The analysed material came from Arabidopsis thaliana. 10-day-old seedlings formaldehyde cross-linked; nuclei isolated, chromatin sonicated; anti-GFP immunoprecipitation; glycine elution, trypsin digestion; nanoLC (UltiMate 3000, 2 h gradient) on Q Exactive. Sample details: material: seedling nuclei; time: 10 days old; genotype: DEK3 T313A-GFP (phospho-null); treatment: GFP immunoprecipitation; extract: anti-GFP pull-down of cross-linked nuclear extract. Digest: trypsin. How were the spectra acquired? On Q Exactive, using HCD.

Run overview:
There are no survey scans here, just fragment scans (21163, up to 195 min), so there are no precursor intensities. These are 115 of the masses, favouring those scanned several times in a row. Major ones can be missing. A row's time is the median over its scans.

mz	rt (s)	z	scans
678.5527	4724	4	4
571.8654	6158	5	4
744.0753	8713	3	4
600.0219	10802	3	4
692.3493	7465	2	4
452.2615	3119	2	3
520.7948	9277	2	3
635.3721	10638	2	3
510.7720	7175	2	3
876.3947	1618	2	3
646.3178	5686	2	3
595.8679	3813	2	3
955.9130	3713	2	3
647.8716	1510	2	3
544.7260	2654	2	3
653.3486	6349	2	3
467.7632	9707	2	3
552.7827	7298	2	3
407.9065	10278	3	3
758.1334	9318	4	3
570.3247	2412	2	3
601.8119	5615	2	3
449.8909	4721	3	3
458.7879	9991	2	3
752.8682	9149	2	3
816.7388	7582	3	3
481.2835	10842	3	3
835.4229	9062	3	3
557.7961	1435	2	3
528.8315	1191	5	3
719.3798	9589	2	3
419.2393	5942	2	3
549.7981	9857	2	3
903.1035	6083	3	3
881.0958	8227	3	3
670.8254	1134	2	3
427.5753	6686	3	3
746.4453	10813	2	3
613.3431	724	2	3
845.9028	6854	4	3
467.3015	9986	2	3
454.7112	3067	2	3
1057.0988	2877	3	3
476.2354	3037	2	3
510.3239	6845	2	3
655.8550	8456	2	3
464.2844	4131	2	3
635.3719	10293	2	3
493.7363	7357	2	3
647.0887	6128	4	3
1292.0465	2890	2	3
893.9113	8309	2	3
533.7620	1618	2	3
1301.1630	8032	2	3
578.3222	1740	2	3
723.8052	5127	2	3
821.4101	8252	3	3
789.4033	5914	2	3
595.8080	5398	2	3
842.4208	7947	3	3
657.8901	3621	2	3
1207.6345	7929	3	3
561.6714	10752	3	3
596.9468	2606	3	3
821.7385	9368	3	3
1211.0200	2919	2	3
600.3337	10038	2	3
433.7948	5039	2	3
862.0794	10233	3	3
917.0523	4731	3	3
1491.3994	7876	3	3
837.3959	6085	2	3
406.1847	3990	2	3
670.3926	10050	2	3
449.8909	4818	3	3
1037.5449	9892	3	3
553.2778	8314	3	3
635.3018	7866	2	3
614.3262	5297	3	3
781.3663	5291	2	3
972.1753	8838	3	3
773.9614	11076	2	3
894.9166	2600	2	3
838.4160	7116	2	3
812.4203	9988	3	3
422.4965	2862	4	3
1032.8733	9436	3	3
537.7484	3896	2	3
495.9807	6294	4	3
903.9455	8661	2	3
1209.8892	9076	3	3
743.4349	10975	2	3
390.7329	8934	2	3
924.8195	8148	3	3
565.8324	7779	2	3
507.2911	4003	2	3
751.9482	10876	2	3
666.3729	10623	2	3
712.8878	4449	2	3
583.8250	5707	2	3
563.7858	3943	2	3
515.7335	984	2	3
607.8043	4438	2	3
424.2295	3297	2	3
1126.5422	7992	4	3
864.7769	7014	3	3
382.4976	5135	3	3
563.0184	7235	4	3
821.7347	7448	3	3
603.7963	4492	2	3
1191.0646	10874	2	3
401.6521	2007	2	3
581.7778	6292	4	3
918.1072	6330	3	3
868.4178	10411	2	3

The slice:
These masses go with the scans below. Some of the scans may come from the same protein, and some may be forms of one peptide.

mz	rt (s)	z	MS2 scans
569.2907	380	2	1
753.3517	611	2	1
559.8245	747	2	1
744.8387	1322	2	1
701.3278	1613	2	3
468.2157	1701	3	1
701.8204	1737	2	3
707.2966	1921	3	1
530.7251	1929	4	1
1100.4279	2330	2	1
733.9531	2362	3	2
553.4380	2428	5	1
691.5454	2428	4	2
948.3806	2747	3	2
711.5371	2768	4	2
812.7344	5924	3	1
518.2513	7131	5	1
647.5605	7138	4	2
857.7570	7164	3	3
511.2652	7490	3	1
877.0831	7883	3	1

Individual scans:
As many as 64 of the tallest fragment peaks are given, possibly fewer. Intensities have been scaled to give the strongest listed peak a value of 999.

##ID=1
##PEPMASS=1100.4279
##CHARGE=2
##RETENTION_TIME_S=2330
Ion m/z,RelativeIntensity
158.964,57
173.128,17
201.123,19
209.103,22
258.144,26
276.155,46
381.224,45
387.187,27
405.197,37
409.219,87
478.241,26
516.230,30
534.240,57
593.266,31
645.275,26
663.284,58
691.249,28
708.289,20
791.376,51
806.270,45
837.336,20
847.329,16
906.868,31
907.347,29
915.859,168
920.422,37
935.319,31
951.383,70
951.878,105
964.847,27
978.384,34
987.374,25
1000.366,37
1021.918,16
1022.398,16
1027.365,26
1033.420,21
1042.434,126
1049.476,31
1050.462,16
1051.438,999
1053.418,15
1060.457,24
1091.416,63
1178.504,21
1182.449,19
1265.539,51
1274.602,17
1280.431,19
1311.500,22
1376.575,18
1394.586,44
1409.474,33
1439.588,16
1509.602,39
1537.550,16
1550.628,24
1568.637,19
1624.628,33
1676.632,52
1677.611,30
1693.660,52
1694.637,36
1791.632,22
Call: SLAHS[Phospho]DDESEEEKEEEEK
Chance of being right: 99%
Protein: DEK domain-containing chromatin-associated protein 3 (DEK3, Q9SUA1)
Fragment ions: 276.16 [y2 +EK] | 405.20 [y3 +E] | 534.24 [y4 +E] | 663.28 [y5 +E] | 791.38 [y6 +K] | 920.42 [y7 +E] | 1178.50 [y9 +EE] | 1265.54 [y10 +S] | 1394.59 [y11 +E] | 1509.60 [y12 +D] | 1624.63 [y13 +D] | 1791.63 [y14 +S[Phospho]] | 964.85 [y15++ +H] | 1000.37 [y16++ +A] | 201.12 [b2 +SL] | 409.22 [b4 +AH] | 691.25 [b6 +S[Phospho]D] | 806.27 [b7 +D] | 935.32 [b8 +E] | 1280.43 [b11 +SEE] | 1409.47 [b12 +E] | 1027.37 [b17++] | 258.14 [y2-H2O] | 387.19 [y3-H2O] | 516.23 [y4-H2O] | 645.28 [y5-H2O] | 1376.58 [y11-H2O] | 1693.66 [y14-H3PO4] | 847.33 [y14-H3PO4++] | 915.86 [y15-H3PO4++] | 951.38 [y16-H3PO4++] | 478.24 [b5-H3PO4] | 593.27 [b6-H3PO4] | 708.29 [b7-H3PO4] | 837.34 [b8-H3PO4] | 1053.42 [b10-H3PO4] | 1182.45 [b11-H3PO4] | 1311.50 [b12-H3PO4] | 1439.59 [b13-H3PO4] | 1568.64 [b14-H3PO4] | 978.38 [b17-H3PO4++] | 173.13 [a2] | 381.22 [a4] | 1051.44 [precursor-H3PO4++] | 1091.42 [precursor-H2O++] | 209.10 [internal AH] | 951.88 [y16-H3PO4++ isotope]

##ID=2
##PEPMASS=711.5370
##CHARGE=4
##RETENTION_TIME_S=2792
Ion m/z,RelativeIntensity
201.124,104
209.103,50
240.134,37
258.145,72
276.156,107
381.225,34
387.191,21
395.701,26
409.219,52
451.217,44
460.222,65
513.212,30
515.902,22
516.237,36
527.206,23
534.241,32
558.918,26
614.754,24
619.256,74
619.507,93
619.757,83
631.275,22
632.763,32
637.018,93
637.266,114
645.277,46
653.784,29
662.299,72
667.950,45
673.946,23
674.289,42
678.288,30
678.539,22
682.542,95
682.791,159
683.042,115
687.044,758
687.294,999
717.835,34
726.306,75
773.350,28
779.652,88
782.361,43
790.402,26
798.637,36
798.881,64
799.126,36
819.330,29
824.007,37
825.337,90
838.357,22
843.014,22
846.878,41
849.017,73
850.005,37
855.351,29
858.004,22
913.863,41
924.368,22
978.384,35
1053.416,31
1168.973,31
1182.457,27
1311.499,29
Relative to scan 1, the neutral mass is about 643.28 Da heavier. Recurring here: scan 1's b2, b4, y2 and y4.
Call: SLAHSDDES[Phospho]EEEKEEEEKQEEEK
Chance of being right: 98%
Protein: DEK domain-containing chromatin-associated protein 3 (DEK3, Q9SUA1)
Fragment ions: 276.16 [y2 +EK] | 534.24 [y4 +EE] | 662.30 [y5 +Q] | 790.40 [y6 +K] | 395.70 [y6++] | 460.22 [y7++ +E] | 653.78 [y10++ +EEE] | 717.84 [y11++ +K] | 782.36 [y12++ +E] | 846.88 [y13++ +E] | 858.00 [y20+++] | 201.12 [b2 +SL] | 409.22 [b4 +AH] | 726.31 [b7 +SDD] | 855.35 [b8 +E] | 258.15 [y2-H2O] | 387.19 [y3-H2O] | 645.28 [y5-NH3] | 451.22 [y7-H2O++] | 773.35 [y12-H2O++] | 838.36 [y13-NH3++] | 1168.97 [y19-H3PO4++] | 924.37 [b9-H3PO4] | 1053.42 [b10-H3PO4] | 527.21 [b10-H3PO4++] | 1182.46 [b11-H3PO4] | 1311.50 [b12-H3PO4] | 913.86 [b16-H3PO4++] | 978.38 [b17-H3PO4++] | 381.23 [a4] | 687.04 [precursor-H3PO4++++] | 209.10 [internal AH] | 687.29 [precursor-H3PO4++++ isotope]

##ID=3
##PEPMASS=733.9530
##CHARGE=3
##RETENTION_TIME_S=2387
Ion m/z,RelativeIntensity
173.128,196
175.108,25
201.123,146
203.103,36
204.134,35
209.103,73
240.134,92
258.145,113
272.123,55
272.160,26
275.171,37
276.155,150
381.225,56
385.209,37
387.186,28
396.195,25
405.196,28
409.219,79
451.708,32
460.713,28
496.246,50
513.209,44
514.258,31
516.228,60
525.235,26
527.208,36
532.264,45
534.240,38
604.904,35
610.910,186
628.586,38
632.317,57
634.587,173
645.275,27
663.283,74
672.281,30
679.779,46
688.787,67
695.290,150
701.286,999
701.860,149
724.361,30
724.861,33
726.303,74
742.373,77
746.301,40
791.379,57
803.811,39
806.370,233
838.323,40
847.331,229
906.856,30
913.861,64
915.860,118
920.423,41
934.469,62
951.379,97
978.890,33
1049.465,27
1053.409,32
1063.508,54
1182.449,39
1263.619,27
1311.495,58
The same neutral mass as scan 1, at another charge. A modification may sit on another residue here, which would move the fragments between the two sites. The peaks in common include that scan's b2, b4, y2, y3, y4, y5, y6 and y7.
Call: SLAHSDDES[Phospho]EEEKEEEEK
Chance of being right: 98%
Protein: DEK domain-containing chromatin-associated protein 3 (DEK3, Q9SUA1)
Fragment ions: 276.16 [y2 +EK] | 405.20 [y3 +E] | 203.10 [y3++] | 534.24 [y4 +E] | 663.28 [y5 +E] | 791.38 [y6 +K] | 396.20 [y6++] | 920.42 [y7 +E] | 460.71 [y7++] | 1049.47 [y8 +E] | 525.24 [y8++] | 201.12 [b2 +SL] | 272.16 [b3 +A] | 409.22 [b4 +H] | 496.25 [b5 +S] | 726.30 [b7 +DD] | 258.15 [y2-H2O] | 387.19 [y3-H2O] | 516.23 [y4-H2O] | 645.28 [y5-H2O] | 451.71 [y7-H2O++] | 688.79 [y11-H3PO4++] | 746.30 [y12-H3PO4++] | 803.81 [y13-H3PO4++] | 847.33 [y14-H3PO4++] | 915.86 [y15-H3PO4++] | 951.38 [y16-H3PO4++] | 1053.41 [b10-H3PO4] | 527.21 [b10-H3PO4++] | 1182.45 [b11-H3PO4] | 1311.50 [b12-H3PO4] | 913.86 [b16-H3PO4++] | 173.13 [a2] | 381.23 [a4] | 701.29 [precursor-H3PO4+++] | 209.10 [internal AH]

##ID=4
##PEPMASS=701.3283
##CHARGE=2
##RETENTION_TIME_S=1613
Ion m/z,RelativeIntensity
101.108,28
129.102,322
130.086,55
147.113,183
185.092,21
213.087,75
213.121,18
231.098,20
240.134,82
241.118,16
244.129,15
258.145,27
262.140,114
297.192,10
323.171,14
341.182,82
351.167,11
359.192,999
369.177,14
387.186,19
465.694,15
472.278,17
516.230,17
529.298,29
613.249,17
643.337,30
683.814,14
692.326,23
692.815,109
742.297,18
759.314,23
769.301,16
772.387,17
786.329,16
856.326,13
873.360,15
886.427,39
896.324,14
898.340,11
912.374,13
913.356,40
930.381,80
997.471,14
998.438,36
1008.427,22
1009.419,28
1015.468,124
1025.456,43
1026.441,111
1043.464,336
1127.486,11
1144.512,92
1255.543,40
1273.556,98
Call: KEEENENGIPDK
Chance of being right: 99%
Protein: DEK domain-containing chromatin-associated protein 3 (DEK3, Q9SUA1)
Fragment ions: 147.11 [y1 +K] | 262.14 [y2 +D] | 359.19 [y3 +P] | 472.28 [y4 +I] | 529.30 [y5 +G] | 643.34 [y6 +N] | 772.39 [y7 +E] | 886.43 [y8 +N] | 1015.47 [y9 +E] | 1144.51 [y10 +E] | 1273.56 [y11 +E] | 258.15 [b2 +KE] | 387.19 [b3 +E] | 516.23 [b4 +E] | 759.31 [b6 +NE] | 873.36 [b7 +N] | 930.38 [b8 +G] | 465.69 [b8++] | 1043.46 [b9 +I] | 1255.54 [b11 +PD] | 129.10 [y1-H2O] | 130.09 [y1-NH3] | 244.13 [y2-H2O] | 341.18 [y3-H2O] | 998.44 [y9-NH3] | 1127.49 [y10-NH3] | 240.13 [b2-H2O] | 241.12 [b2-NH3] | 369.18 [b3-H2O] | 613.25 [b5-NH3] | 856.33 [b7-NH3] | 912.37 [b8-H2O] | 913.36 [b8-NH3] | 1025.46 [b9-H2O] | 1026.44 [b9-NH3] | 101.11 [a1] | 692.33 [precursor-H2O++] | 692.82 [precursor-NH3++] | 185.09 [internal PD-CO] | 213.09 [internal PD]

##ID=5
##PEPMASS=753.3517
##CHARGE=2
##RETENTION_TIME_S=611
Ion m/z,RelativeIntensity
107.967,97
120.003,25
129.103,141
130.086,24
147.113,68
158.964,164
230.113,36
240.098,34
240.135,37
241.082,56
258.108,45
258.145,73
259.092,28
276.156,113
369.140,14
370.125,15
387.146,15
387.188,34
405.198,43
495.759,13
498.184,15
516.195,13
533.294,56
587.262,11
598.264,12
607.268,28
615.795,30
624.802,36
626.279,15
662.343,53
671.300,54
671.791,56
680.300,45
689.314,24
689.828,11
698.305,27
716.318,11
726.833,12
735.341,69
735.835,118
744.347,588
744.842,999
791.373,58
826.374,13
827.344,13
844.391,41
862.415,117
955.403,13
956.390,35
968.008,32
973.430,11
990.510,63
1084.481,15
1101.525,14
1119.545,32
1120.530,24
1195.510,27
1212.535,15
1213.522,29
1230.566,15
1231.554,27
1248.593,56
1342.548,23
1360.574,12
Call: QEEEKAEEKEEK
Chance of being right: 99%
Protein: DEK domain-containing chromatin-associated protein 3 (DEK3, Q9SUA1)
Fragment ions: 147.11 [y1 +K] | 276.16 [y2 +E] | 405.20 [y3 +E] | 533.29 [y4 +K] | 662.34 [y5 +E] | 791.37 [y6 +E] | 862.42 [y7 +A] | 990.51 [y8 +K] | 495.76 [y8++] | 1119.55 [y9 +E] | 1248.59 [y10 +E] | 624.80 [y10++] | 689.31 [y11++ +E] | 258.11 [b2 +QE] | 387.15 [b3 +E] | 516.20 [b4 +E] | 1230.57 [b10] | 680.30 [b11++ +E] | 129.10 [y1-H2O] | 130.09 [y1-NH3] | 258.15 [y2-H2O] | 387.19 [y3-H2O] | 1231.55 [y10-NH3] | 615.80 [y10-H2O++] | 240.10 [b2-H2O] | 241.08 [b2-NH3] | 369.14 [b3-H2O] | 370.13 [b3-NH3] | 498.18 [b4-H2O] | 626.28 [b5-H2O] | 698.31 [b6-NH3] | 827.34 [b7-NH3] | 955.40 [b8-H2O] | 956.39 [b8-NH3] | 1084.48 [b9-NH3] | 1212.54 [b10-H2O] | 1213.52 [b10-NH3] | 607.27 [b10-NH3++] | 1342.55 [b11-NH3] | 671.30 [b11-H2O++] | 671.79 [b11-NH3++] | 230.11 [a2] | 744.35 [precursor-H2O++] | 744.84 [precursor-NH3++] | 259.09 [internal EE]

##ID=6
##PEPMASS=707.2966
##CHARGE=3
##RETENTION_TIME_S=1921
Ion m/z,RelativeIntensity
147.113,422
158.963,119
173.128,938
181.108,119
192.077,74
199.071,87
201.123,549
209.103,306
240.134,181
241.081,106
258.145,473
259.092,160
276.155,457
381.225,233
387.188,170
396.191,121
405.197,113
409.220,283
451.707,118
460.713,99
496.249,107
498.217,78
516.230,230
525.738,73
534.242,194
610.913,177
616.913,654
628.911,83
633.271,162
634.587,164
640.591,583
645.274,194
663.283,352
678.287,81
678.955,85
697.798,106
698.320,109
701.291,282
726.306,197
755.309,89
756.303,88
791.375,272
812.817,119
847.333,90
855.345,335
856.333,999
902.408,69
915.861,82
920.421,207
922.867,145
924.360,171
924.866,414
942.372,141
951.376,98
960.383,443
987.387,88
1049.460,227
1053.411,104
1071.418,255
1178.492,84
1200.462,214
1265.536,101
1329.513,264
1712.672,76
Against scan 3, this peptide measures about 79.97 Da lighter. Recurring here: scan 3's y3, y4, y5, y6, y6++, y7, y7++ and y8.
Call: SLAHSDDESEEEKEEEEK
Chance of being right: 99%
Protein: DEK domain-containing chromatin-associated protein 3 (DEK3, Q9SUA1)
Fragment ions: 147.11 [y1 +K] | 276.16 [y2 +E] | 405.20 [y3 +E] | 534.24 [y4 +E] | 663.28 [y5 +E] | 791.38 [y6 +K] | 396.19 [y6++] | 920.42 [y7 +E] | 460.71 [y7++] | 1049.46 [y8 +E] | 1178.49 [y9 +E] | 1265.54 [y10 +S] | 633.27 [y10++] | 697.80 [y11++ +E] | 755.31 [y12++ +D] | 812.82 [y13++ +D] | 856.33 [y14++ +S] | 924.87 [y15++ +H] | 616.91 [y15+++] | 960.38 [y16++ +A] | 640.59 [y16+++] | 678.29 [y17+++ +L] | 201.12 [b2 +SL] | 409.22 [b4 +AH] | 496.25 [b5 +S] | 726.31 [b7 +DD] | 855.35 [b8 +E] | 942.37 [b9 +S] | 1071.42 [b10 +E] | 1200.46 [b11 +E] | 1329.51 [b12 +E] | 922.87 [b16++] | 987.39 [b17++ +E] | 258.15 [y2-H2O] | 387.19 [y3-H2O] | 516.23 [y4-H2O] | 645.27 [y5-H2O] | 902.41 [y7-H2O] | 451.71 [y7-H2O++] | 847.33 [y14-H2O++] | 915.86 [y15-H2O++] | 951.38 [y16-H2O++] | 924.36 [b9-H2O] | 1053.41 [b10-H2O] | 173.13 [a2] | 381.23 [a4] | 701.29 [precursor-H2O+++] | 181.11 [internal AH-CO] | 209.10 [internal AH] | 241.08 [internal EE-H2O] | 259.09 [internal EE]

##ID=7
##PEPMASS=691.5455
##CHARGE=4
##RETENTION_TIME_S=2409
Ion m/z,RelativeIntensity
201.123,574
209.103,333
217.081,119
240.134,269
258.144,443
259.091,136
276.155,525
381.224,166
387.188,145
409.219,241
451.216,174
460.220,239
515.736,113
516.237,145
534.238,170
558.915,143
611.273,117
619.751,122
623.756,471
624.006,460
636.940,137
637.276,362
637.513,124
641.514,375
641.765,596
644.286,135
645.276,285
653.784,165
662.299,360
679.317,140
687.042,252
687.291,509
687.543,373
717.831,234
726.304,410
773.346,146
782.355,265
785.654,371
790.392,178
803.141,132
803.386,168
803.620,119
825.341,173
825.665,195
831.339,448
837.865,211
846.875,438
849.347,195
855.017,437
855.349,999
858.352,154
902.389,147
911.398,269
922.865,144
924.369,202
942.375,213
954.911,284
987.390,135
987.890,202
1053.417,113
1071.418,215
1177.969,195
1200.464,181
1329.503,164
Compared with scan 2, this peptide measures about 79.97 Da lighter. Shared peaks include that scan's y4, y5, y6, y7++, y10++, y11++, y12++ and y13++. Shifted by that mass, divided by the ion's charge: scan 2's y20+++ to 831.34.
Call: SLAHSDDESEEEKEEEEKQEEEK
Chance of being right: 99%
Protein: DEK domain-containing chromatin-associated protein 3 (DEK3, Q9SUA1)
Fragment ions: 276.16 [y2 +EK] | 534.24 [y4 +EE] | 662.30 [y5 +Q] | 790.39 [y6 +K] | 460.22 [y7++ +E] | 653.78 [y10++ +EEE] | 717.83 [y11++ +K] | 782.36 [y12++ +E] | 846.88 [y13++ +E] | 911.40 [y14++ +E] | 954.91 [y15++ +S] | 636.94 [y15+++] | 1177.97 [y19++] | 785.65 [y19+++] | 831.34 [y20+++ +H] | 623.76 [y20++++] | 855.02 [y21+++ +A] | 641.51 [y21++++] | 201.12 [b2 +SL] | 409.22 [b4 +AH] | 611.27 [b6 +SD] | 726.30 [b7 +D] | 855.35 [b8 +E] | 942.38 [b9 +S] | 1071.42 [b10 +E] | 1200.46 [b11 +E] | 1329.50 [b12 +E] | 858.35 [b15++ +KEE] | 922.87 [b16++ +E] | 987.39 [b17++ +E] | 258.14 [y2-H2O] | 387.19 [y3-H2O] | 644.29 [y5-H2O] | 645.28 [y5-NH3] | 451.22 [y7-H2O++] | 515.74 [y8-H2O++] | 773.35 [y12-H2O++] | 837.87 [y13-H2O++] | 902.39 [y14-H2O++] | 924.37 [b9-H2O] | 1053.42 [b10-H2O] | 849.35 [b15-H2O++] | 381.22 [a4] | 687.04 [precursor-H2O++++] | 687.29 [precursor-NH3++++] | 209.10 [internal AH] | 217.08 [internal ES] | 259.09 [internal EE] | 516.24 [y8-H2O++ isotope] | 624.01 [y20++++ isotope] | 641.77 [y21++++ isotope] | 687.54 [precursor-NH3++++ isotope] | 987.89 [b17++ isotope]

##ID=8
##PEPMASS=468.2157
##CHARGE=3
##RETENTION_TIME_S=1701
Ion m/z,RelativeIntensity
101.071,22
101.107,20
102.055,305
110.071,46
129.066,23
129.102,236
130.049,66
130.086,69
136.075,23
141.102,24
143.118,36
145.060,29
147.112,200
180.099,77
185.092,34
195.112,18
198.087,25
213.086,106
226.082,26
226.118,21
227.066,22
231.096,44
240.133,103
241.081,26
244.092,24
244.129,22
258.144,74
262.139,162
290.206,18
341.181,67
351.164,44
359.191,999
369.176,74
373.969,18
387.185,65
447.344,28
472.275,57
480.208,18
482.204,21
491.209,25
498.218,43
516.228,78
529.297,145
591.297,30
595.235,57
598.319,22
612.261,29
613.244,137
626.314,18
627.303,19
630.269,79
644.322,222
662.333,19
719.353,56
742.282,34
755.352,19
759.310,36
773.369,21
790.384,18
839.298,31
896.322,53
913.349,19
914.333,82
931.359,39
Compared with scan 4, the neutral mass is about 0.98 Da heavier. Recurring here: that scan's b3, b4, b6, y1, y2, y3, y4 and y5. Moved by the same mass: that scan's b8 to 931.36, y6 to 644.32, y7 to 773.37.
Call: KEEENEN[Deamidated]GIPDK
Chance of being right: 99%
Protein: DEK domain-containing chromatin-associated protein 3 (DEK3, Q9SUA1)
Fragment ions: 147.11 [y1 +K] | 262.14 [y2 +D] | 359.19 [y3 +P] | 180.10 [y3++] | 472.28 [y4 +I] | 529.30 [y5 +G] | 644.32 [y6 +N[Deamidated]] | 773.37 [y7 +E] | 258.14 [b2 +KE] | 387.19 [b3 +E] | 516.23 [b4 +E] | 630.27 [b5 +N] | 759.31 [b6 +E] | 931.36 [b8 +N[Deamidated]G] | 129.10 [y1-H2O] | 130.09 [y1-NH3] | 244.13 [y2-H2O] | 341.18 [y3-H2O] | 626.31 [y6-H2O] | 755.35 [y7-H2O] | 240.13 [b2-H2O] | 369.18 [b3-H2O] | 185.09 [b3-H2O++] | 498.22 [b4-H2O] | 612.26 [b5-H2O] | 613.24 [b5-NH3] | 742.28 [b6-NH3] | 913.35 [b8-H2O] | 914.33 [b8-NH3] | 101.11 [a1] | 213.09 [internal PD] | 226.08 [internal EN-H2O] | 244.09 [internal EN] | 102.06 [immonium E]

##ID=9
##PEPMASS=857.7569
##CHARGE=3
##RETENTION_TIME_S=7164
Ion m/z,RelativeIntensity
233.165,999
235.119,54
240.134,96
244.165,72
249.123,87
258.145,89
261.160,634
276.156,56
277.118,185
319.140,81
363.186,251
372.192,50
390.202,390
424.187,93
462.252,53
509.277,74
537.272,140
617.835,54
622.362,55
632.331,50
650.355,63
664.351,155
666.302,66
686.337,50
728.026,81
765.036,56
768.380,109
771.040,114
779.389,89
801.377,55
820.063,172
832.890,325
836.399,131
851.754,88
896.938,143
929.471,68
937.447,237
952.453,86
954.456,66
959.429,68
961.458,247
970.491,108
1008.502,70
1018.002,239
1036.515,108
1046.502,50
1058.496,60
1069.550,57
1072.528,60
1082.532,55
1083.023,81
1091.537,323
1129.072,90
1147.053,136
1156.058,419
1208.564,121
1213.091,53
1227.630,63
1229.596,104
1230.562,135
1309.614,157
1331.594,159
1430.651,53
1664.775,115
Call: LFEFLEKPHVTGDVTGDTTVSEK plus a sodium ion in place of a proton (+21.982 Da), site not determined
Chance of being right: 90%
Protein: DEK domain-containing chromatin-associated protein 3 (DEK3, Q9SUA1)
Fragment ions: 276.16 [y2 +EK] | 363.19 [y3 +S] | 462.25 [y4 +V] | 664.35 [y6 +TT] | 836.40 [y8 +GD] | 937.45 [y9 +T] | 1036.52 [y10 +V] | 1331.59 [y13 +TGD[Cation:Na]] | 666.30 [y13++] | 1430.65 [y14 +V] | 1664.78 [y16 +PH] | 832.89 [y16++] | 961.46 [y18++ +EK] | 1018.00 [y19++ +L] | 1091.54 [y20++ +F] | 728.03 [y20+++] | 1156.06 [y21++ +E] | 771.04 [y21+++] | 1229.60 [y22++ +F] | 820.06 [y22+++] | 261.16 [b2 +LF] | 390.20 [b3 +E] | 537.27 [b4 +F] | 650.36 [b5 +L] | 768.38 [b13++] | 954.46 [b17++] | 1213.09 [b22++] | 258.15 [y2-H2O] | 952.45 [y18-H2O++] | 1082.53 [y20-H2O++] | 1083.02 [y20-NH3++] | 1147.05 [y21-H2O++] | 372.19 [b3-H2O] | 1046.50 [b19-H2O++] | 233.17 [a2] | 509.28 [a4] | 622.36 [a5] | 851.75 [precursor-H2O+++] | 235.12 [internal PH] | 249.12 [internal FE-CO] | 277.12 [internal FE] | 424.19 [internal FEF]

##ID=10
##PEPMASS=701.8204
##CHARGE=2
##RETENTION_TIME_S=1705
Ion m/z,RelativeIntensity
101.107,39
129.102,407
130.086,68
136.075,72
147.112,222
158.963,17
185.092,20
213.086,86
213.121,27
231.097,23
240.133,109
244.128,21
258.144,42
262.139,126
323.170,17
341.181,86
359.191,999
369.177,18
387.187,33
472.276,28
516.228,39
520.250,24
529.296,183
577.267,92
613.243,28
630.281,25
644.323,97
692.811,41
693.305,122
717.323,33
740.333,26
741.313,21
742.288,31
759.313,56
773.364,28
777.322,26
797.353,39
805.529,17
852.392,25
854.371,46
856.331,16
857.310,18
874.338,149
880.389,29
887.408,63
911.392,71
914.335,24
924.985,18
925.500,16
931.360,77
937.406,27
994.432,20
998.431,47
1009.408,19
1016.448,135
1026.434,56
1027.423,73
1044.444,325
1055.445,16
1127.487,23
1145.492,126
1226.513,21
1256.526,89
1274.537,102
The same neutral mass as scan 8, in a different charge state and at about the same time. Shared peaks include that scan's b8, y1, y2, y3, y4, y5, y6 and y7.
Call: KEEENEN[Deamidated]GIPDK
Chance of being right: 99%
Protein: DEK domain-containing chromatin-associated protein 3 (DEK3, Q9SUA1)
Fragment ions: 147.11 [y1 +K] | 262.14 [y2 +D] | 359.19 [y3 +P] | 472.28 [y4 +I] | 529.30 [y5 +G] | 644.32 [y6 +N[Deamidated]] | 773.36 [y7 +E] | 887.41 [y8 +N] | 1016.45 [y9 +E] | 1145.49 [y10 +E] | 1274.54 [y11 +E] | 258.14 [b2 +KE] | 387.19 [b3 +E] | 516.23 [b4 +E] | 759.31 [b6 +NE] | 874.34 [b7 +N[Deamidated]] | 931.36 [b8 +G] | 1044.44 [b9 +I] | 1256.53 [b11 +PD] | 129.10 [y1-H2O] | 130.09 [y1-NH3] | 244.13 [y2-H2O] | 341.18 [y3-H2O] | 998.43 [y9-H2O] | 1127.49 [y10-H2O] | 240.13 [b2-H2O] | 369.18 [b3-H2O] | 613.24 [b5-NH3] | 742.29 [b6-NH3] | 856.33 [b7-H2O] | 857.31 [b7-NH3] | 914.34 [b8-NH3] | 1026.43 [b9-H2O] | 1027.42 [b9-NH3] | 101.11 [a1] | 692.81 [precursor-H2O++] | 693.31 [precursor-NH3++] | 185.09 [internal PD-CO] | 213.09 [internal PD]

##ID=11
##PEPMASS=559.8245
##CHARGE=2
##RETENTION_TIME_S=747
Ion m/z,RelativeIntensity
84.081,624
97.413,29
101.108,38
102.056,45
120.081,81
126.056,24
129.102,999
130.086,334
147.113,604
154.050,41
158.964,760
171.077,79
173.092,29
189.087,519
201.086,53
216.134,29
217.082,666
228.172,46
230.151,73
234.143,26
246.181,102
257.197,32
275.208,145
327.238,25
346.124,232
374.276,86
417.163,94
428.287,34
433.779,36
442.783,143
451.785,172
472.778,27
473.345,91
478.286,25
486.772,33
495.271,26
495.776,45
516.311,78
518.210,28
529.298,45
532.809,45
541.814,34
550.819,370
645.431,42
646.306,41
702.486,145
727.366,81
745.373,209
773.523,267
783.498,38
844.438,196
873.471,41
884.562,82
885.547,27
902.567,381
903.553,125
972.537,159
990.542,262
Call: SEEATKVVKK
Chance of being right: 99%
Protein: DEK domain-containing chromatin-associated protein 3 (DEK3, Q9SUA1)
Fragment ions: 147.11 [y1 +K] | 275.21 [y2 +K] | 374.28 [y3 +V] | 473.35 [y4 +V] | 702.49 [y6 +TK] | 773.52 [y7 +A] | 902.57 [y8 +E] | 451.79 [y8++] | 516.31 [y9++ +E] | 217.08 [b2 +SE] | 346.12 [b3 +E] | 417.16 [b4 +A] | 518.21 [b5 +T] | 646.31 [b6 +K] | 745.37 [b7 +V] | 844.44 [b8 +V] | 972.54 [b9 +K] | 486.77 [b9++] | 129.10 [y1-H2O] | 130.09 [y1-NH3] | 257.20 [y2-H2O] | 884.56 [y8-H2O] | 885.55 [y8-NH3] | 442.78 [y8-H2O++] | 727.37 [b7-H2O] | 189.09 [a2] | 550.82 [precursor-H2O++] | 173.09 [internal AT] | 201.09 [internal EA] | 228.17 [internal KV] | 230.15 [internal TK] | 327.24 [internal KVV] | 428.29 [internal TKVV] | 84.08 [immonium K-NH3] | 101.11 [immonium K] | 102.06 [immonium E]

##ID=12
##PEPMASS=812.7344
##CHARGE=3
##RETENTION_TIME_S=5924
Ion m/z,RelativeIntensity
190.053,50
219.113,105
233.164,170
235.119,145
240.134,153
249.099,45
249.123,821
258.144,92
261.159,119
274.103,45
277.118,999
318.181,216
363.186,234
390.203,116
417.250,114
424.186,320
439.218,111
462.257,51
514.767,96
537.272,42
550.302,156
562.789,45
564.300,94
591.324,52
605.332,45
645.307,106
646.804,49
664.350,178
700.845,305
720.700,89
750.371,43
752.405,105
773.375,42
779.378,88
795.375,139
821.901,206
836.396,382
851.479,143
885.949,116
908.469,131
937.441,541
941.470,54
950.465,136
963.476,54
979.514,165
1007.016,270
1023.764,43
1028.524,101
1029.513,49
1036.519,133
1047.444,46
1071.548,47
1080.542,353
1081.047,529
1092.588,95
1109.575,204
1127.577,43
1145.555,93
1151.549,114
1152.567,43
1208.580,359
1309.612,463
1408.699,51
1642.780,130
Compared with scan 9, this peptide measures about 135.07 Da lighter. Recurring here: scan 9's y3, y4, y6, y8, y9 and y10. Shifted by that mass, divided by the ion's charge: that scan's b13++ to 700.85 (b12++ here), b22++ to 1145.56 (b21++ here), y19++ to 950.47 (y18++ here).
Call: FEFLEKPHVTGDVTGDTTVSEK
Chance of being right: 99%
Protein: DEK domain-containing chromatin-associated protein 3 (DEK3, Q9SUA1)
Fragment ions: 363.19 [y3 +SEK] | 462.26 [y4 +V] | 664.35 [y6 +TT] | 779.38 [y7 +D] | 836.40 [y8 +G] | 937.44 [y9 +T] | 1036.52 [y10 +V] | 1151.55 [y11 +D] | 1208.58 [y12 +G] | 1309.61 [y13 +T] | 1408.70 [y14 +V] | 773.38 [y15++ +H] | 1642.78 [y16 +P] | 821.90 [y16++] | 885.95 [y17++ +K] | 950.47 [y18++ +E] | 1007.02 [y19++ +L] | 1080.54 [y20++ +F] | 720.70 [y20+++] | 277.12 [b2 +FE] | 424.19 [b3 +F] | 537.27 [b4 +L] | 1028.52 [b8] | 514.77 [b8++] | 1127.58 [b9 +V] | 564.30 [b9++] | 700.85 [b12++ +TGD] | 750.37 [b13++ +V] | 1081.05 [b20++] | 1145.56 [b21++ +E] | 258.14 [y2-H2O] | 646.80 [y13-NH3++] | 941.47 [y18-H2O++] | 1071.55 [y20-H2O++] | 1109.58 [b9-H2O] | 249.12 [a2] | 233.16 [internal FL-CO] | 235.12 [internal PH] | 261.16 [internal FL] | 274.10 [internal TGD] | 390.20 [internal EFL]

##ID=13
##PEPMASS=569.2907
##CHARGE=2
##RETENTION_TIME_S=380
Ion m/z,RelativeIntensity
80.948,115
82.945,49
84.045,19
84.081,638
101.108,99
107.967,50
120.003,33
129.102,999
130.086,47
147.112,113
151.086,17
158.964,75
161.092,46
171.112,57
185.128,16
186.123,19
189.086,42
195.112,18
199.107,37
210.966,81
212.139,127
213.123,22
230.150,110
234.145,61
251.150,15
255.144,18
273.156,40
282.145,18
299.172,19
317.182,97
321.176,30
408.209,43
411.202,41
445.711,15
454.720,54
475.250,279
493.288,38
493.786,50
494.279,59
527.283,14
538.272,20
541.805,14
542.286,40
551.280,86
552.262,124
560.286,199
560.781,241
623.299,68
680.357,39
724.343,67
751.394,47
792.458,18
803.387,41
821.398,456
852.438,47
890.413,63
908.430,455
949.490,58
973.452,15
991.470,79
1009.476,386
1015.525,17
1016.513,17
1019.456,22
Call: KTSPTAGSSSSK
Chance of being right: 99%
Protein: DEK domain-containing chromatin-associated protein 3 (DEK3, Q9SUA1)
Fragment ions: 147.11 [y1 +K] | 234.15 [y2 +S] | 321.18 [y3 +S] | 408.21 [y4 +S] | 552.26 [y6 +GS] | 623.30 [y7 +A] | 724.34 [y8 +T] | 821.40 [y9 +P] | 411.20 [y9++] | 908.43 [y10 +S] | 454.72 [y10++] | 1009.48 [y11 +T] | 230.15 [b2 +KT] | 317.18 [b3 +S] | 991.47 [b11] | 129.10 [y1-H2O] | 130.09 [y1-NH3] | 803.39 [y9-H2O] | 890.41 [y10-H2O] | 445.71 [y10-H2O++] | 212.14 [b2-H2O] | 213.12 [b2-NH3] | 299.17 [b3-H2O] | 973.45 [b11-H2O] | 101.11 [a1] | 560.29 [precursor-H2O++] | 560.78 [precursor-NH3++] | 161.09 [internal TS-CO] | 171.11 [internal PT-CO] | 189.09 [internal TS] | 199.11 [internal PT] | 84.08 [immonium K-NH3]

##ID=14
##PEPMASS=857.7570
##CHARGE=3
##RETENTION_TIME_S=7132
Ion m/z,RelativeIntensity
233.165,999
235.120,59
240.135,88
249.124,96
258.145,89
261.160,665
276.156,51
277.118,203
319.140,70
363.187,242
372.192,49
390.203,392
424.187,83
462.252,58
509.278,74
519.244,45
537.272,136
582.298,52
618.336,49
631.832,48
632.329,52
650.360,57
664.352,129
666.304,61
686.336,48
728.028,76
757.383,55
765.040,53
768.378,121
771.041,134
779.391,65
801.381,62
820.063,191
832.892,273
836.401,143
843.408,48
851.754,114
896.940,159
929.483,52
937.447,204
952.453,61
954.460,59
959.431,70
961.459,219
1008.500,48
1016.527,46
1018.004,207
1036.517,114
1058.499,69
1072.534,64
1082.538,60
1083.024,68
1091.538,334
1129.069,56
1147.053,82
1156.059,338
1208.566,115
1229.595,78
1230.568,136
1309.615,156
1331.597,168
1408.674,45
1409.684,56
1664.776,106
The same neutral mass and time as scan 9, whose y18++, y19++, y20++, y20+++, y21++, y21+++, y22++ and y22+++ recur. So it is probably the same peptide, though this scan can't settle it alone.
Call: no confident match

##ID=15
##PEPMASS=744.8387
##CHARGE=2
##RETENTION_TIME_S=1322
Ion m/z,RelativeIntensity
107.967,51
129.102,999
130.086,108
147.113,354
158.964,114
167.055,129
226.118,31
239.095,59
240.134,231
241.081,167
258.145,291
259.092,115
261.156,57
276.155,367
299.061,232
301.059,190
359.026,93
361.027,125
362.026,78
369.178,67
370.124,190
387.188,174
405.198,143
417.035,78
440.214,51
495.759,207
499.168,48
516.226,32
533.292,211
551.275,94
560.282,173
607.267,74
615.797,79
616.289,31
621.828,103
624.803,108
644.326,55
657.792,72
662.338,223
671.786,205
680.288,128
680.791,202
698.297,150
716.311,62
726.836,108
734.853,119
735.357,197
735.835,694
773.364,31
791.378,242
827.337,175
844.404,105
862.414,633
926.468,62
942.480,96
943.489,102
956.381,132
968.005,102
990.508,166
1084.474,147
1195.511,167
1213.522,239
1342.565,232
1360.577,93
Against scan 5, the neutral mass is about 17.03 Da lighter. Recurring here: that scan's y3, y4, y5, y6, y7, y8, y8++ and y10++. Moved by the same mass, divided by the ion's charge: that scan's b2 to 241.08, b3 to 370.12, b4 to 499.17, b10 to 1213.52, b11++ to 671.79.
Call: [Gln->pyro-Glu]-QEEEKAEEKEEK
Chance of being right: 99%
Protein: DEK domain-containing chromatin-associated protein 3 (DEK3, Q9SUA1)
Fragment ions: 147.11 [y1 +K] | 276.16 [y2 +E] | 405.20 [y3 +E] | 533.29 [y4 +K] | 662.34 [y5 +E] | 791.38 [y6 +E] | 862.41 [y7 +A] | 990.51 [y8 +K] | 495.76 [y8++] | 560.28 [y9++ +E] | 624.80 [y10++ +E] | 241.08 [b2 +[Gln->pyro-Glu]-QE] | 370.12 [b3 +E] | 499.17 [b4 +E] | 698.30 [b6 +KA] | 827.34 [b7 +E] | 956.38 [b8 +E] | 1084.47 [b9 +K] | 1213.52 [b10 +E] | 607.27 [b10++] | 1342.57 [b11 +E] | 671.79 [b11++] | 129.10 [y1-H2O] | 130.09 [y1-NH3] | 258.15 [y2-H2O] | 387.19 [y3-H2O] | 644.33 [y5-H2O] | 773.36 [y6-H2O] | 844.40 [y7-H2O] | 551.28 [y9-H2O++] | 615.80 [y10-H2O++] | 616.29 [y10-NH3++] | 680.29 [b6-H2O] | 1195.51 [b10-H2O] | 735.84 [precursor-H2O++] | 259.09 [internal EE] | 516.23 [internal EEEK]

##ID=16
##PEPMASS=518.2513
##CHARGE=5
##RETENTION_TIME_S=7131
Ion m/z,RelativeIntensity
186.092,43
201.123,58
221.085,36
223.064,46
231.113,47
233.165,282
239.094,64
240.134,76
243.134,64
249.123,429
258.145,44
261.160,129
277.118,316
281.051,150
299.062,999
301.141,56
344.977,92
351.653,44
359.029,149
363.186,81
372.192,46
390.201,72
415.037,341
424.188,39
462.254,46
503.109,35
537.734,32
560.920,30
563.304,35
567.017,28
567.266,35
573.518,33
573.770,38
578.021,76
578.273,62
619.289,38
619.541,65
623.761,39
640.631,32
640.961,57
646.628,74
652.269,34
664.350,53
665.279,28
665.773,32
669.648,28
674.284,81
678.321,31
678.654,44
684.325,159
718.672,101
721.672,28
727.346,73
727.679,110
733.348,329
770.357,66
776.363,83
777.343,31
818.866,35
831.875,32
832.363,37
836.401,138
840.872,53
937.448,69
Against scan 9, the neutral mass is about 15.97 Da heavier. Recurring here: scan 9's b2, b3, y3, y4, y6, y8 and y9. Moved by the same mass, divided by the ion's charge: that scan's b13++ to 776.36, y13++ to 674.28, y16++ to 840.87, y20+++ to 733.35.
Call: LFEFLEKPHVTGDVTGDTTVSEK plus a calcium ion in place of two protons (+37.947 Da), site not determined
Chance of being right: 90%
Protein: DEK domain-containing chromatin-associated protein 3 (DEK3, Q9SUA1)
Fragment ions: 363.19 [y3 +SEK] | 462.25 [y4 +V] | 563.30 [y5 +T] | 664.35 [y6 +T] | 836.40 [y8 +GD] | 937.45 [y9 +T] | 623.76 [y12++ +GD[Cation:Ca]V] | 674.28 [y13++ +T] | 840.87 [y16++ +PHV] | 560.92 [y16+++] | 646.63 [y18+++ +EK] | 684.33 [y19+++ +L] | 733.35 [y20+++ +F] | 261.16 [b2 +LF] | 390.20 [b3 +E] | 776.36 [b13++] | 258.15 [y2-H2O] | 665.28 [y13-H2O++] | 665.77 [y13-NH3++] | 831.88 [y16-H2O++] | 832.36 [y16-NH3++] | 372.19 [b3-H2O] | 233.17 [a2] | 424.19 [internal FEF]

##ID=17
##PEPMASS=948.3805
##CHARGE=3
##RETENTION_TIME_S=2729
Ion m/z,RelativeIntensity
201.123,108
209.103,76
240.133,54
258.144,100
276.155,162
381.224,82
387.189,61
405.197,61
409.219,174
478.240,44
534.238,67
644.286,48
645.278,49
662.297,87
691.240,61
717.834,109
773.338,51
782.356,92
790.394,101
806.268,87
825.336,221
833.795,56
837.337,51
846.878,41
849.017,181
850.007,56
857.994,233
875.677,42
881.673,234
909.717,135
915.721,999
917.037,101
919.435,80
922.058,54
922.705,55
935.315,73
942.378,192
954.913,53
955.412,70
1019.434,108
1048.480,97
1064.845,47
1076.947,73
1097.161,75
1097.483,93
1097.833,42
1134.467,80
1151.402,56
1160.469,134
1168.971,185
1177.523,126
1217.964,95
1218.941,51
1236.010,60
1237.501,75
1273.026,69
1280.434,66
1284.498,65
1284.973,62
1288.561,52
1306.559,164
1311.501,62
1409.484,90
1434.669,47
The same neutral mass as scan 2, at another charge. A modification may sit on another residue here, which would move the fragments between the two sites. The peaks in common include scan 2's y2, y4, y5, y6, y11++, y12++, y13++ and y20+++.
Call: SLAHS[Phospho]DDESEEEKEEEEKQEEEK
Chance of being right: 99%
Protein: DEK domain-containing chromatin-associated protein 3 (DEK3, Q9SUA1)
Fragment ions: 276.16 [y2 +EK] | 405.20 [y3 +E] | 534.24 [y4 +E] | 662.30 [y5 +Q] | 790.39 [y6 +K] | 919.44 [y7 +E] | 1048.48 [y8 +E] | 1177.52 [y9 +E] | 1306.56 [y10 +E] | 1434.67 [y11 +K] | 717.83 [y11++] | 782.36 [y12++ +E] | 846.88 [y13++ +E] | 954.91 [y15++ +SE] | 1019.43 [y16++ +E] | 1076.95 [y17++ +D] | 1134.47 [y18++ +D] | 1217.96 [y19++ +S[Phospho]] | 857.99 [y20+++ +H] | 881.67 [y21+++ +A] | 201.12 [b2 +SL] | 409.22 [b4 +AH] | 691.24 [b6 +S[Phospho]D] | 806.27 [b7 +D] | 935.32 [b8 +E] | 1151.40 [b10 +SE] | 1280.43 [b11 +E] | 1409.48 [b12 +E] | 833.80 [b14++ +KE] | 1284.50 [b21++] | 258.14 [y2-H2O] | 387.19 [y3-H2O] | 644.29 [y5-H2O] | 645.28 [y5-NH3] | 1288.56 [y10-H2O] | 773.34 [y12-H2O++] | 1168.97 [y19-H3PO4++] | 1237.50 [y20-H3PO4++] | 1273.03 [y21-H3PO4++] | 478.24 [b5-H3PO4] | 837.34 [b8-H3PO4] | 1311.50 [b12-H3PO4] | 381.22 [a4] | 915.72 [precursor-H3PO4+++] | 942.38 [precursor-H2O+++] | 209.10 [internal AH] | 955.41 [y15++ isotope]

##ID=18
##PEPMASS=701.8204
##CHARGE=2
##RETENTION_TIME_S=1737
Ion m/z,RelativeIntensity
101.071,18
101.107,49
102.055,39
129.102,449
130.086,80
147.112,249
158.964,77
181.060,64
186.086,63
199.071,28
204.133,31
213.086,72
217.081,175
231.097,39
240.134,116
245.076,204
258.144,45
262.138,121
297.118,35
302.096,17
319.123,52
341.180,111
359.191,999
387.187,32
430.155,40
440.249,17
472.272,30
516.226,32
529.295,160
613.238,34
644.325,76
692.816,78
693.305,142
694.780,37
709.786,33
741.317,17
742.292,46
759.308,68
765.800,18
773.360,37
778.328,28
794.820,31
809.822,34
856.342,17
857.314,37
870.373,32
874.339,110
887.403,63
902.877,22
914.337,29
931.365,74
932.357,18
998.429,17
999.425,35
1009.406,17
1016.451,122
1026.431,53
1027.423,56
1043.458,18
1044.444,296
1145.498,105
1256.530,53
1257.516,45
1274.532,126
The same precursor as scan 10. The peaks in common include scan 10's y4, y5, y6, y7, y8, y9, y10 and y11.
Call: KEEENEN[Deamidated]GIPDK
Chance of being right: 99%
Protein: DEK domain-containing chromatin-associated protein 3 (DEK3, Q9SUA1)
Fragment ions: 147.11 [y1 +K] | 262.14 [y2 +D] | 359.19 [y3 +P] | 472.27 [y4 +I] | 529.30 [y5 +G] | 644.33 [y6 +N[Deamidated]] | 773.36 [y7 +E] | 887.40 [y8 +N] | 1016.45 [y9 +E] | 1145.50 [y10 +E] | 1274.53 [y11 +E] | 258.14 [b2 +KE] | 387.19 [b3 +E] | 516.23 [b4 +E] | 759.31 [b6 +NE] | 874.34 [b7 +N[Deamidated]] | 931.37 [b8 +G] | 1044.44 [b9 +I] | 1256.53 [b11 +PD] | 129.10 [y1-H2O] | 130.09 [y1-NH3] | 341.18 [y3-H2O] | 870.37 [y8-NH3] | 998.43 [y9-H2O] | 999.43 [y9-NH3] | 1257.52 [y11-NH3] | 240.13 [b2-H2O] | 613.24 [b5-NH3] | 742.29 [b6-NH3] | 856.34 [b7-H2O] | 857.31 [b7-NH3] | 914.34 [b8-NH3] | 1026.43 [b9-H2O] | 1027.42 [b9-NH3] | 101.11 [a1] | 692.82 [precursor-H2O++] | 693.31 [precursor-NH3++] | 213.09 [internal PD] | 217.08 [internal EN[Deamidated]-CO] | 245.08 [internal EN[Deamidated]] | 302.10 [internal EN[Deamidated]G] | 102.06 [immonium E]

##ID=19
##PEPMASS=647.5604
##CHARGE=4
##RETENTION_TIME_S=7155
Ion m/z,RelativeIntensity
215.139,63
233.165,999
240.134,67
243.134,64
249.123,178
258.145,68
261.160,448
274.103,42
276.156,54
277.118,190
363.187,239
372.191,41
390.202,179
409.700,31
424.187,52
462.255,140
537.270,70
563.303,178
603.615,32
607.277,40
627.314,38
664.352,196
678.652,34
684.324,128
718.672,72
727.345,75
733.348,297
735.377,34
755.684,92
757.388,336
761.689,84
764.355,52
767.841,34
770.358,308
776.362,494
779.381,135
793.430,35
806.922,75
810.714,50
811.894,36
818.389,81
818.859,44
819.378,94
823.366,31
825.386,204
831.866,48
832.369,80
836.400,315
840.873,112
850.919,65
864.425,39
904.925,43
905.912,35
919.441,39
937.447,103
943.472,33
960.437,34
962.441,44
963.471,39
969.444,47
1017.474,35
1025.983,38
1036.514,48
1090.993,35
The same neutral mass as scan 16, in a different charge state and at about the same time. The peaks in common include scan 16's y4, y5, y6, y8, y9, y16++, y19+++ and y20+++.
Call: LFEFLEKPHVTGDVTGDTTVSEK + a calcium ion in place of two protons (+37.947 Da) (site open)
Chance of being right: 90%
Protein: DEK domain-containing chromatin-associated protein 3 (DEK3, Q9SUA1)
Fragment ions: 276.16 [y2 +EK] | 363.19 [y3 +S] | 462.26 [y4 +V] | 563.30 [y5 +T] | 664.35 [y6 +T] | 779.38 [y7 +D] | 836.40 [y8 +G] | 937.45 [y9 +T] | 1036.51 [y10 +V] | 840.87 [y16++] | 969.44 [y18++ +EK] | 1025.98 [y19++ +L] | 684.32 [y19+++] | 733.35 [y20+++ +F] | 825.39 [y22+++ +FE] | 261.16 [b2 +LF] | 390.20 [b3 +E] | 537.27 [b4 +F] | 776.36 [b13++] | 904.93 [b16++ +VTG] | 962.44 [b17++ +D] | 258.15 [y2-H2O] | 818.39 [y8-H2O] | 819.38 [y8-NH3] | 409.70 [y8-H2O++] | 919.44 [y9-H2O] | 831.87 [y16-H2O++] | 960.44 [y18-H2O++] | 1017.47 [y19-NH3++] | 372.19 [b3-H2O] | 767.84 [b13-NH3++] | 233.17 [a2] | 215.14 [internal LE-CO] | 243.13 [internal LE] | 249.12 [internal FE-CO] | 274.10 [internal TGD] | 277.12 [internal FE] | 424.19 [internal FEF] | 832.37 [y16-H2O++ isotope]

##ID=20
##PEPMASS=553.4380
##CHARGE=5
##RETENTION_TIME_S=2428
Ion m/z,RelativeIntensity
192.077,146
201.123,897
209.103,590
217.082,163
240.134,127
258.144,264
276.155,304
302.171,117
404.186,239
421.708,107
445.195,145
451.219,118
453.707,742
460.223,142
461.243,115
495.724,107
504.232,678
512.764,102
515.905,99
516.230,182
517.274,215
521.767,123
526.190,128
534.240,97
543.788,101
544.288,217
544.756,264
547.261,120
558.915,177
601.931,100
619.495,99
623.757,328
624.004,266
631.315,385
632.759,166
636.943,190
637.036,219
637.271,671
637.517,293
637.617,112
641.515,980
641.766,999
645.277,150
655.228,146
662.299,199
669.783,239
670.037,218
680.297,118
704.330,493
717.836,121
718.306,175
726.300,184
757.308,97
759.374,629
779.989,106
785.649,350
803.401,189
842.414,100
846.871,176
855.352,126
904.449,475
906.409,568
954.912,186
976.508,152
The same neutral mass as scan 7, in a different charge state and at about the same time. Shared peaks include that scan's y4, y5, y7++, y11++, y13++, y15++, y15+++ and y19+++.
Call: SLAHSDDESEEEKEEEEKQEEEK
Chance of being right: 99%
Protein: DEK domain-containing chromatin-associated protein 3 (DEK3, Q9SUA1)
Fragment ions: 276.16 [y2 +EK] | 534.24 [y4 +EE] | 662.30 [y5 +Q] | 460.22 [y7++ +EK] | 717.84 [y11++] | 846.87 [y13++ +EE] | 954.91 [y15++ +SE] | 636.94 [y15+++] | 718.31 [y17+++ +DE] | 785.65 [y19+++ +SD] | 201.12 [b2 +SL] | 726.30 [b7] | 855.35 [b8 +E] | 258.14 [y2-H2O] | 516.23 [y4-H2O] | 645.28 [y5-NH3] | 451.22 [y7-H2O++]

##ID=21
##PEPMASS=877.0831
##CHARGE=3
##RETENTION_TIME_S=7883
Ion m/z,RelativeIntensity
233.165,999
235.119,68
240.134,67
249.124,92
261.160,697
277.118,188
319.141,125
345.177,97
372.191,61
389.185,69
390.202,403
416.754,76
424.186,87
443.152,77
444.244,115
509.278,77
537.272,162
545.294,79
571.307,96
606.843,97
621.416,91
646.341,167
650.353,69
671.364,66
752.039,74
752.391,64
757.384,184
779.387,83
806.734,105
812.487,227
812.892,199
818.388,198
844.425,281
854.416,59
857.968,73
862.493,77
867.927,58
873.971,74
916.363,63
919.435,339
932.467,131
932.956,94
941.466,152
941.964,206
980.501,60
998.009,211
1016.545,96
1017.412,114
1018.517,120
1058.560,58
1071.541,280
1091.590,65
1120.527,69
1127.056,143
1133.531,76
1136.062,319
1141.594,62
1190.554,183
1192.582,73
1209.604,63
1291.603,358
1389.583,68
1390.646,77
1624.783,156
Relative to scan 19, the neutral mass is about 42.01 Da heavier. The peaks in common include that scan's b2, b3 and b4.
Call: LFEFLEKPHVTGDVTGDTTVS[Phospho]EK
Chance of being right: 90%
Protein: DEK domain-containing chromatin-associated protein 3 (DEK3, Q9SUA1)
Fragment ions: 443.15 [y3 +S[Phospho]EK] | 916.36 [y8] | 1017.41 [y9 +T] | 1389.58 [y13] | 1120.53 [y20++] | 261.16 [b2 +LF] | 390.20 [b3 +E] | 537.27 [b4 +F] | 650.35 [b5 +L] | 779.39 [b6 +E] | 1141.59 [b9 +KPH] | 571.31 [b9++] | 671.36 [b11++ +VT] | 757.38 [b13++ +GD] | 345.18 [y3-H3PO4] | 444.24 [y4-H3PO4] | 545.29 [y5-H3PO4] | 646.34 [y6-H3PO4] | 818.39 [y8-H3PO4] | 919.44 [y9-H3PO4] | 1018.52 [y10-H3PO4] | 1133.53 [y11-H3PO4] | 1190.55 [y12-H3PO4] | 1291.60 [y13-H3PO4] | 1624.78 [y16-H3PO4] | 812.89 [y16-H3PO4++] | 941.47 [y18-H3PO4++] | 998.01 [y19-H3PO4++] | 1071.54 [y20-H3PO4++] | 1136.06 [y21-H3PO4++] | 1209.60 [y22-H3PO4++] | 372.19 [b3-H2O] | 233.17 [a2] | 509.28 [a4] | 844.43 [precursor-H3PO4+++] | 235.12 [internal PH] | 249.12 [internal FE-CO] | 277.12 [internal FE] | 424.19 [internal FEF] | 941.96 [y18-H3PO4++ isotope]

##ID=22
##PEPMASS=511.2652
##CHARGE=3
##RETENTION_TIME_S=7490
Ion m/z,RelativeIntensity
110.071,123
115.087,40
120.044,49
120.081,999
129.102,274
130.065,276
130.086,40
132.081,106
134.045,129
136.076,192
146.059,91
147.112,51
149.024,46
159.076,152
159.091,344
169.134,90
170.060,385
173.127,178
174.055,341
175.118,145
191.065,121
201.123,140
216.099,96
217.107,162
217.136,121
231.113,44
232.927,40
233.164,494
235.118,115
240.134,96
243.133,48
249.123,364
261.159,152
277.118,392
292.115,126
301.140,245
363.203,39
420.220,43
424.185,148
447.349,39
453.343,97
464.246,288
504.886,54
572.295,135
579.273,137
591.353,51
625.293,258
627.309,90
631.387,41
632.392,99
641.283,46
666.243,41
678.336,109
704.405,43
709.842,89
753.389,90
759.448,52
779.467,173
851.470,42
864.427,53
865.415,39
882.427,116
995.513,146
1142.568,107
Against scan 9, the neutral mass is about 1039.48 Da lighter. Recurring here: that scan's b2. Moved by the same mass, divided by the ion's charge: scan 9's y13 to 292.12 (y3 here), y16 to 625.29 (y6 here), y22++ to 709.84 (y12++ here).
Call: LFEFLEKPHVTGD
Chance of being right: 99%
Protein: DEK domain-containing chromatin-associated protein 3 (DEK3, Q9SUA1)
Fragment ions: 134.05 [y1 +D] | 191.07 [y2 +G] | 292.12 [y3 +T] | 625.29 [y6 +PHV] | 753.39 [y7 +K] | 882.43 [y8 +E] | 995.51 [y9 +L] | 1142.57 [y10 +F] | 709.84 [y12++ +FE] | 261.16 [b2 +LF] | 864.43 [y8-H2O] | 865.42 [y8-NH3] | 627.31 [y11-H2O++] | 233.16 [a2] | 424.19 [internal FEF] | 110.07 [immonium H] | 120.08 [immonium F]

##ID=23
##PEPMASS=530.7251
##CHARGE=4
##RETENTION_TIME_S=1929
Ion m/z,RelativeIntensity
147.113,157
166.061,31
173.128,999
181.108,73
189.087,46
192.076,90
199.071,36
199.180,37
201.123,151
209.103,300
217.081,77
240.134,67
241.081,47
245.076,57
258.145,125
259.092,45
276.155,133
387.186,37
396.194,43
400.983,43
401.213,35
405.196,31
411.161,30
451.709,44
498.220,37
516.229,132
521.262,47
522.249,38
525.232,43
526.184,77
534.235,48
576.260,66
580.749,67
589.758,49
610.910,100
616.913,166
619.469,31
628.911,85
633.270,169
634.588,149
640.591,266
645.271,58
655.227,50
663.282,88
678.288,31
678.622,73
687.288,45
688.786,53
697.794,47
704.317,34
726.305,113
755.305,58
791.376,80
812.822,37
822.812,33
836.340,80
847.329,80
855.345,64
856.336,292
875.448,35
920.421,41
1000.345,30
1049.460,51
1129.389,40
The same neutral mass as scan 6, at another charge and at about the same time. Recurring here: that scan's y10++, y11++, y12++, y13++, y14++, y15+++, y16+++ and y17+++.
Call: SLAHSDDESEEEKEEEEK
Chance of being right: 99%
Protein: DEK domain-containing chromatin-associated protein 3 (DEK3, Q9SUA1)
Fragment ions: 147.11 [y1 +K] | 276.16 [y2 +E] | 405.20 [y3 +E] | 534.24 [y4 +E] | 663.28 [y5 +E] | 791.38 [y6 +K] | 396.19 [y6++] | 920.42 [y7 +E] | 1049.46 [y8 +E] | 525.23 [y8++] | 589.76 [y9++ +E] | 633.27 [y10++ +S] | 697.79 [y11++ +E] | 755.31 [y12++ +D] | 812.82 [y13++ +D] | 856.34 [y14++ +S] | 616.91 [y15+++ +H] | 640.59 [y16+++ +A] | 678.29 [y17+++ +L] | 201.12 [b2 +SL] | 726.31 [b7] | 855.35 [b8 +E] | 258.15 [y2-H2O] | 387.19 [y3-H2O] | 516.23 [y4-H2O] | 645.27 [y5-H2O] | 451.71 [y7-H2O++] | 580.75 [y9-H2O++] | 688.79 [y11-H2O++] | 847.33 [y14-H2O++] | 173.13 [a2] | 181.11 [internal AH-CO] | 189.09 [internal ES-CO] | 199.07 [internal ES-H2O] | 209.10 [internal AH] | 217.08 [internal ES] | 241.08 [internal EE-H2O] | 245.08 [internal DE] | 259.09 [internal EE] | 411.16 [internal AHSD] | 678.62 [y17+++ isotope]

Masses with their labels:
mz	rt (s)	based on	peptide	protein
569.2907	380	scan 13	KTSPTAGSSSSK	DEK3
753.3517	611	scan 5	QEEEKAEEKEEK	DEK3
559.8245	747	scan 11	SEEATKVVKK	DEK3
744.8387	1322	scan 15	[Gln->pyro-Glu]-QEEEKAEEKEEK	DEK3
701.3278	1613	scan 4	KEEENENGIPDK	DEK3
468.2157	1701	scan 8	KEEENEN[Deamidated]GIPDK	DEK3
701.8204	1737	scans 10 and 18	KEEENEN[Deamidated]GIPDK	DEK3
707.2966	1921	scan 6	SLAHSDDESEEEKEEEEK	DEK3
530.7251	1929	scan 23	SLAHSDDESEEEKEEEEK	DEK3
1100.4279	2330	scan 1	SLAHS[Phospho]DDESEEEKEEEEK	DEK3
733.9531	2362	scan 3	SLAHSDDES[Phospho]EEEKEEEEK	DEK3
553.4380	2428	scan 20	SLAHSDDESEEEKEEEEKQEEEK	DEK3
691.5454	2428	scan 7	SLAHSDDESEEEKEEEEKQEEEK	DEK3
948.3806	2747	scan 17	SLAHS[Phospho]DDESEEEKEEEEKQEEEK	DEK3
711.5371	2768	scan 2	SLAHSDDES[Phospho]EEEKEEEEKQEEEK	DEK3
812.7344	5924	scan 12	FEFLEKPHVTGDVTGDTTVSEK	DEK3
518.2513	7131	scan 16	LFEFLEKPHVTGDVTGDTTVSEK with a calcium ion in place of two protons (+37.947 Da) (unlocalised)	DEK3
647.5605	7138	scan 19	LFEFLEKPHVTGDVTGDTTVSEK plus a calcium ion in place of two protons (+37.947 Da), site not determined	DEK3
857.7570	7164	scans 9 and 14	LFEFLEKPHVTGDVTGDTTVSEK, carrying a sodium ion in place of a proton (+21.982 Da) at an undetermined site	DEK3
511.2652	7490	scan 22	LFEFLEKPHVTGD	DEK3
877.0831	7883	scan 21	LFEFLEKPHVTGDVTGDTTVS[Phospho]EK	DEK3

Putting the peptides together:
- Scans 1, 2, 3, 4, 5, 6, 7, 8, 9, 10, 11, 12, 13, 15, 16, 17, 18, 19, 20, 21, 22 and 23: 9 peptides of DEK domain-containing chromatin-associated protein 3 (DEK3, Q9SUA1). These scans cover residues 448-470, 485-496 and 505-556 of its 763 residues.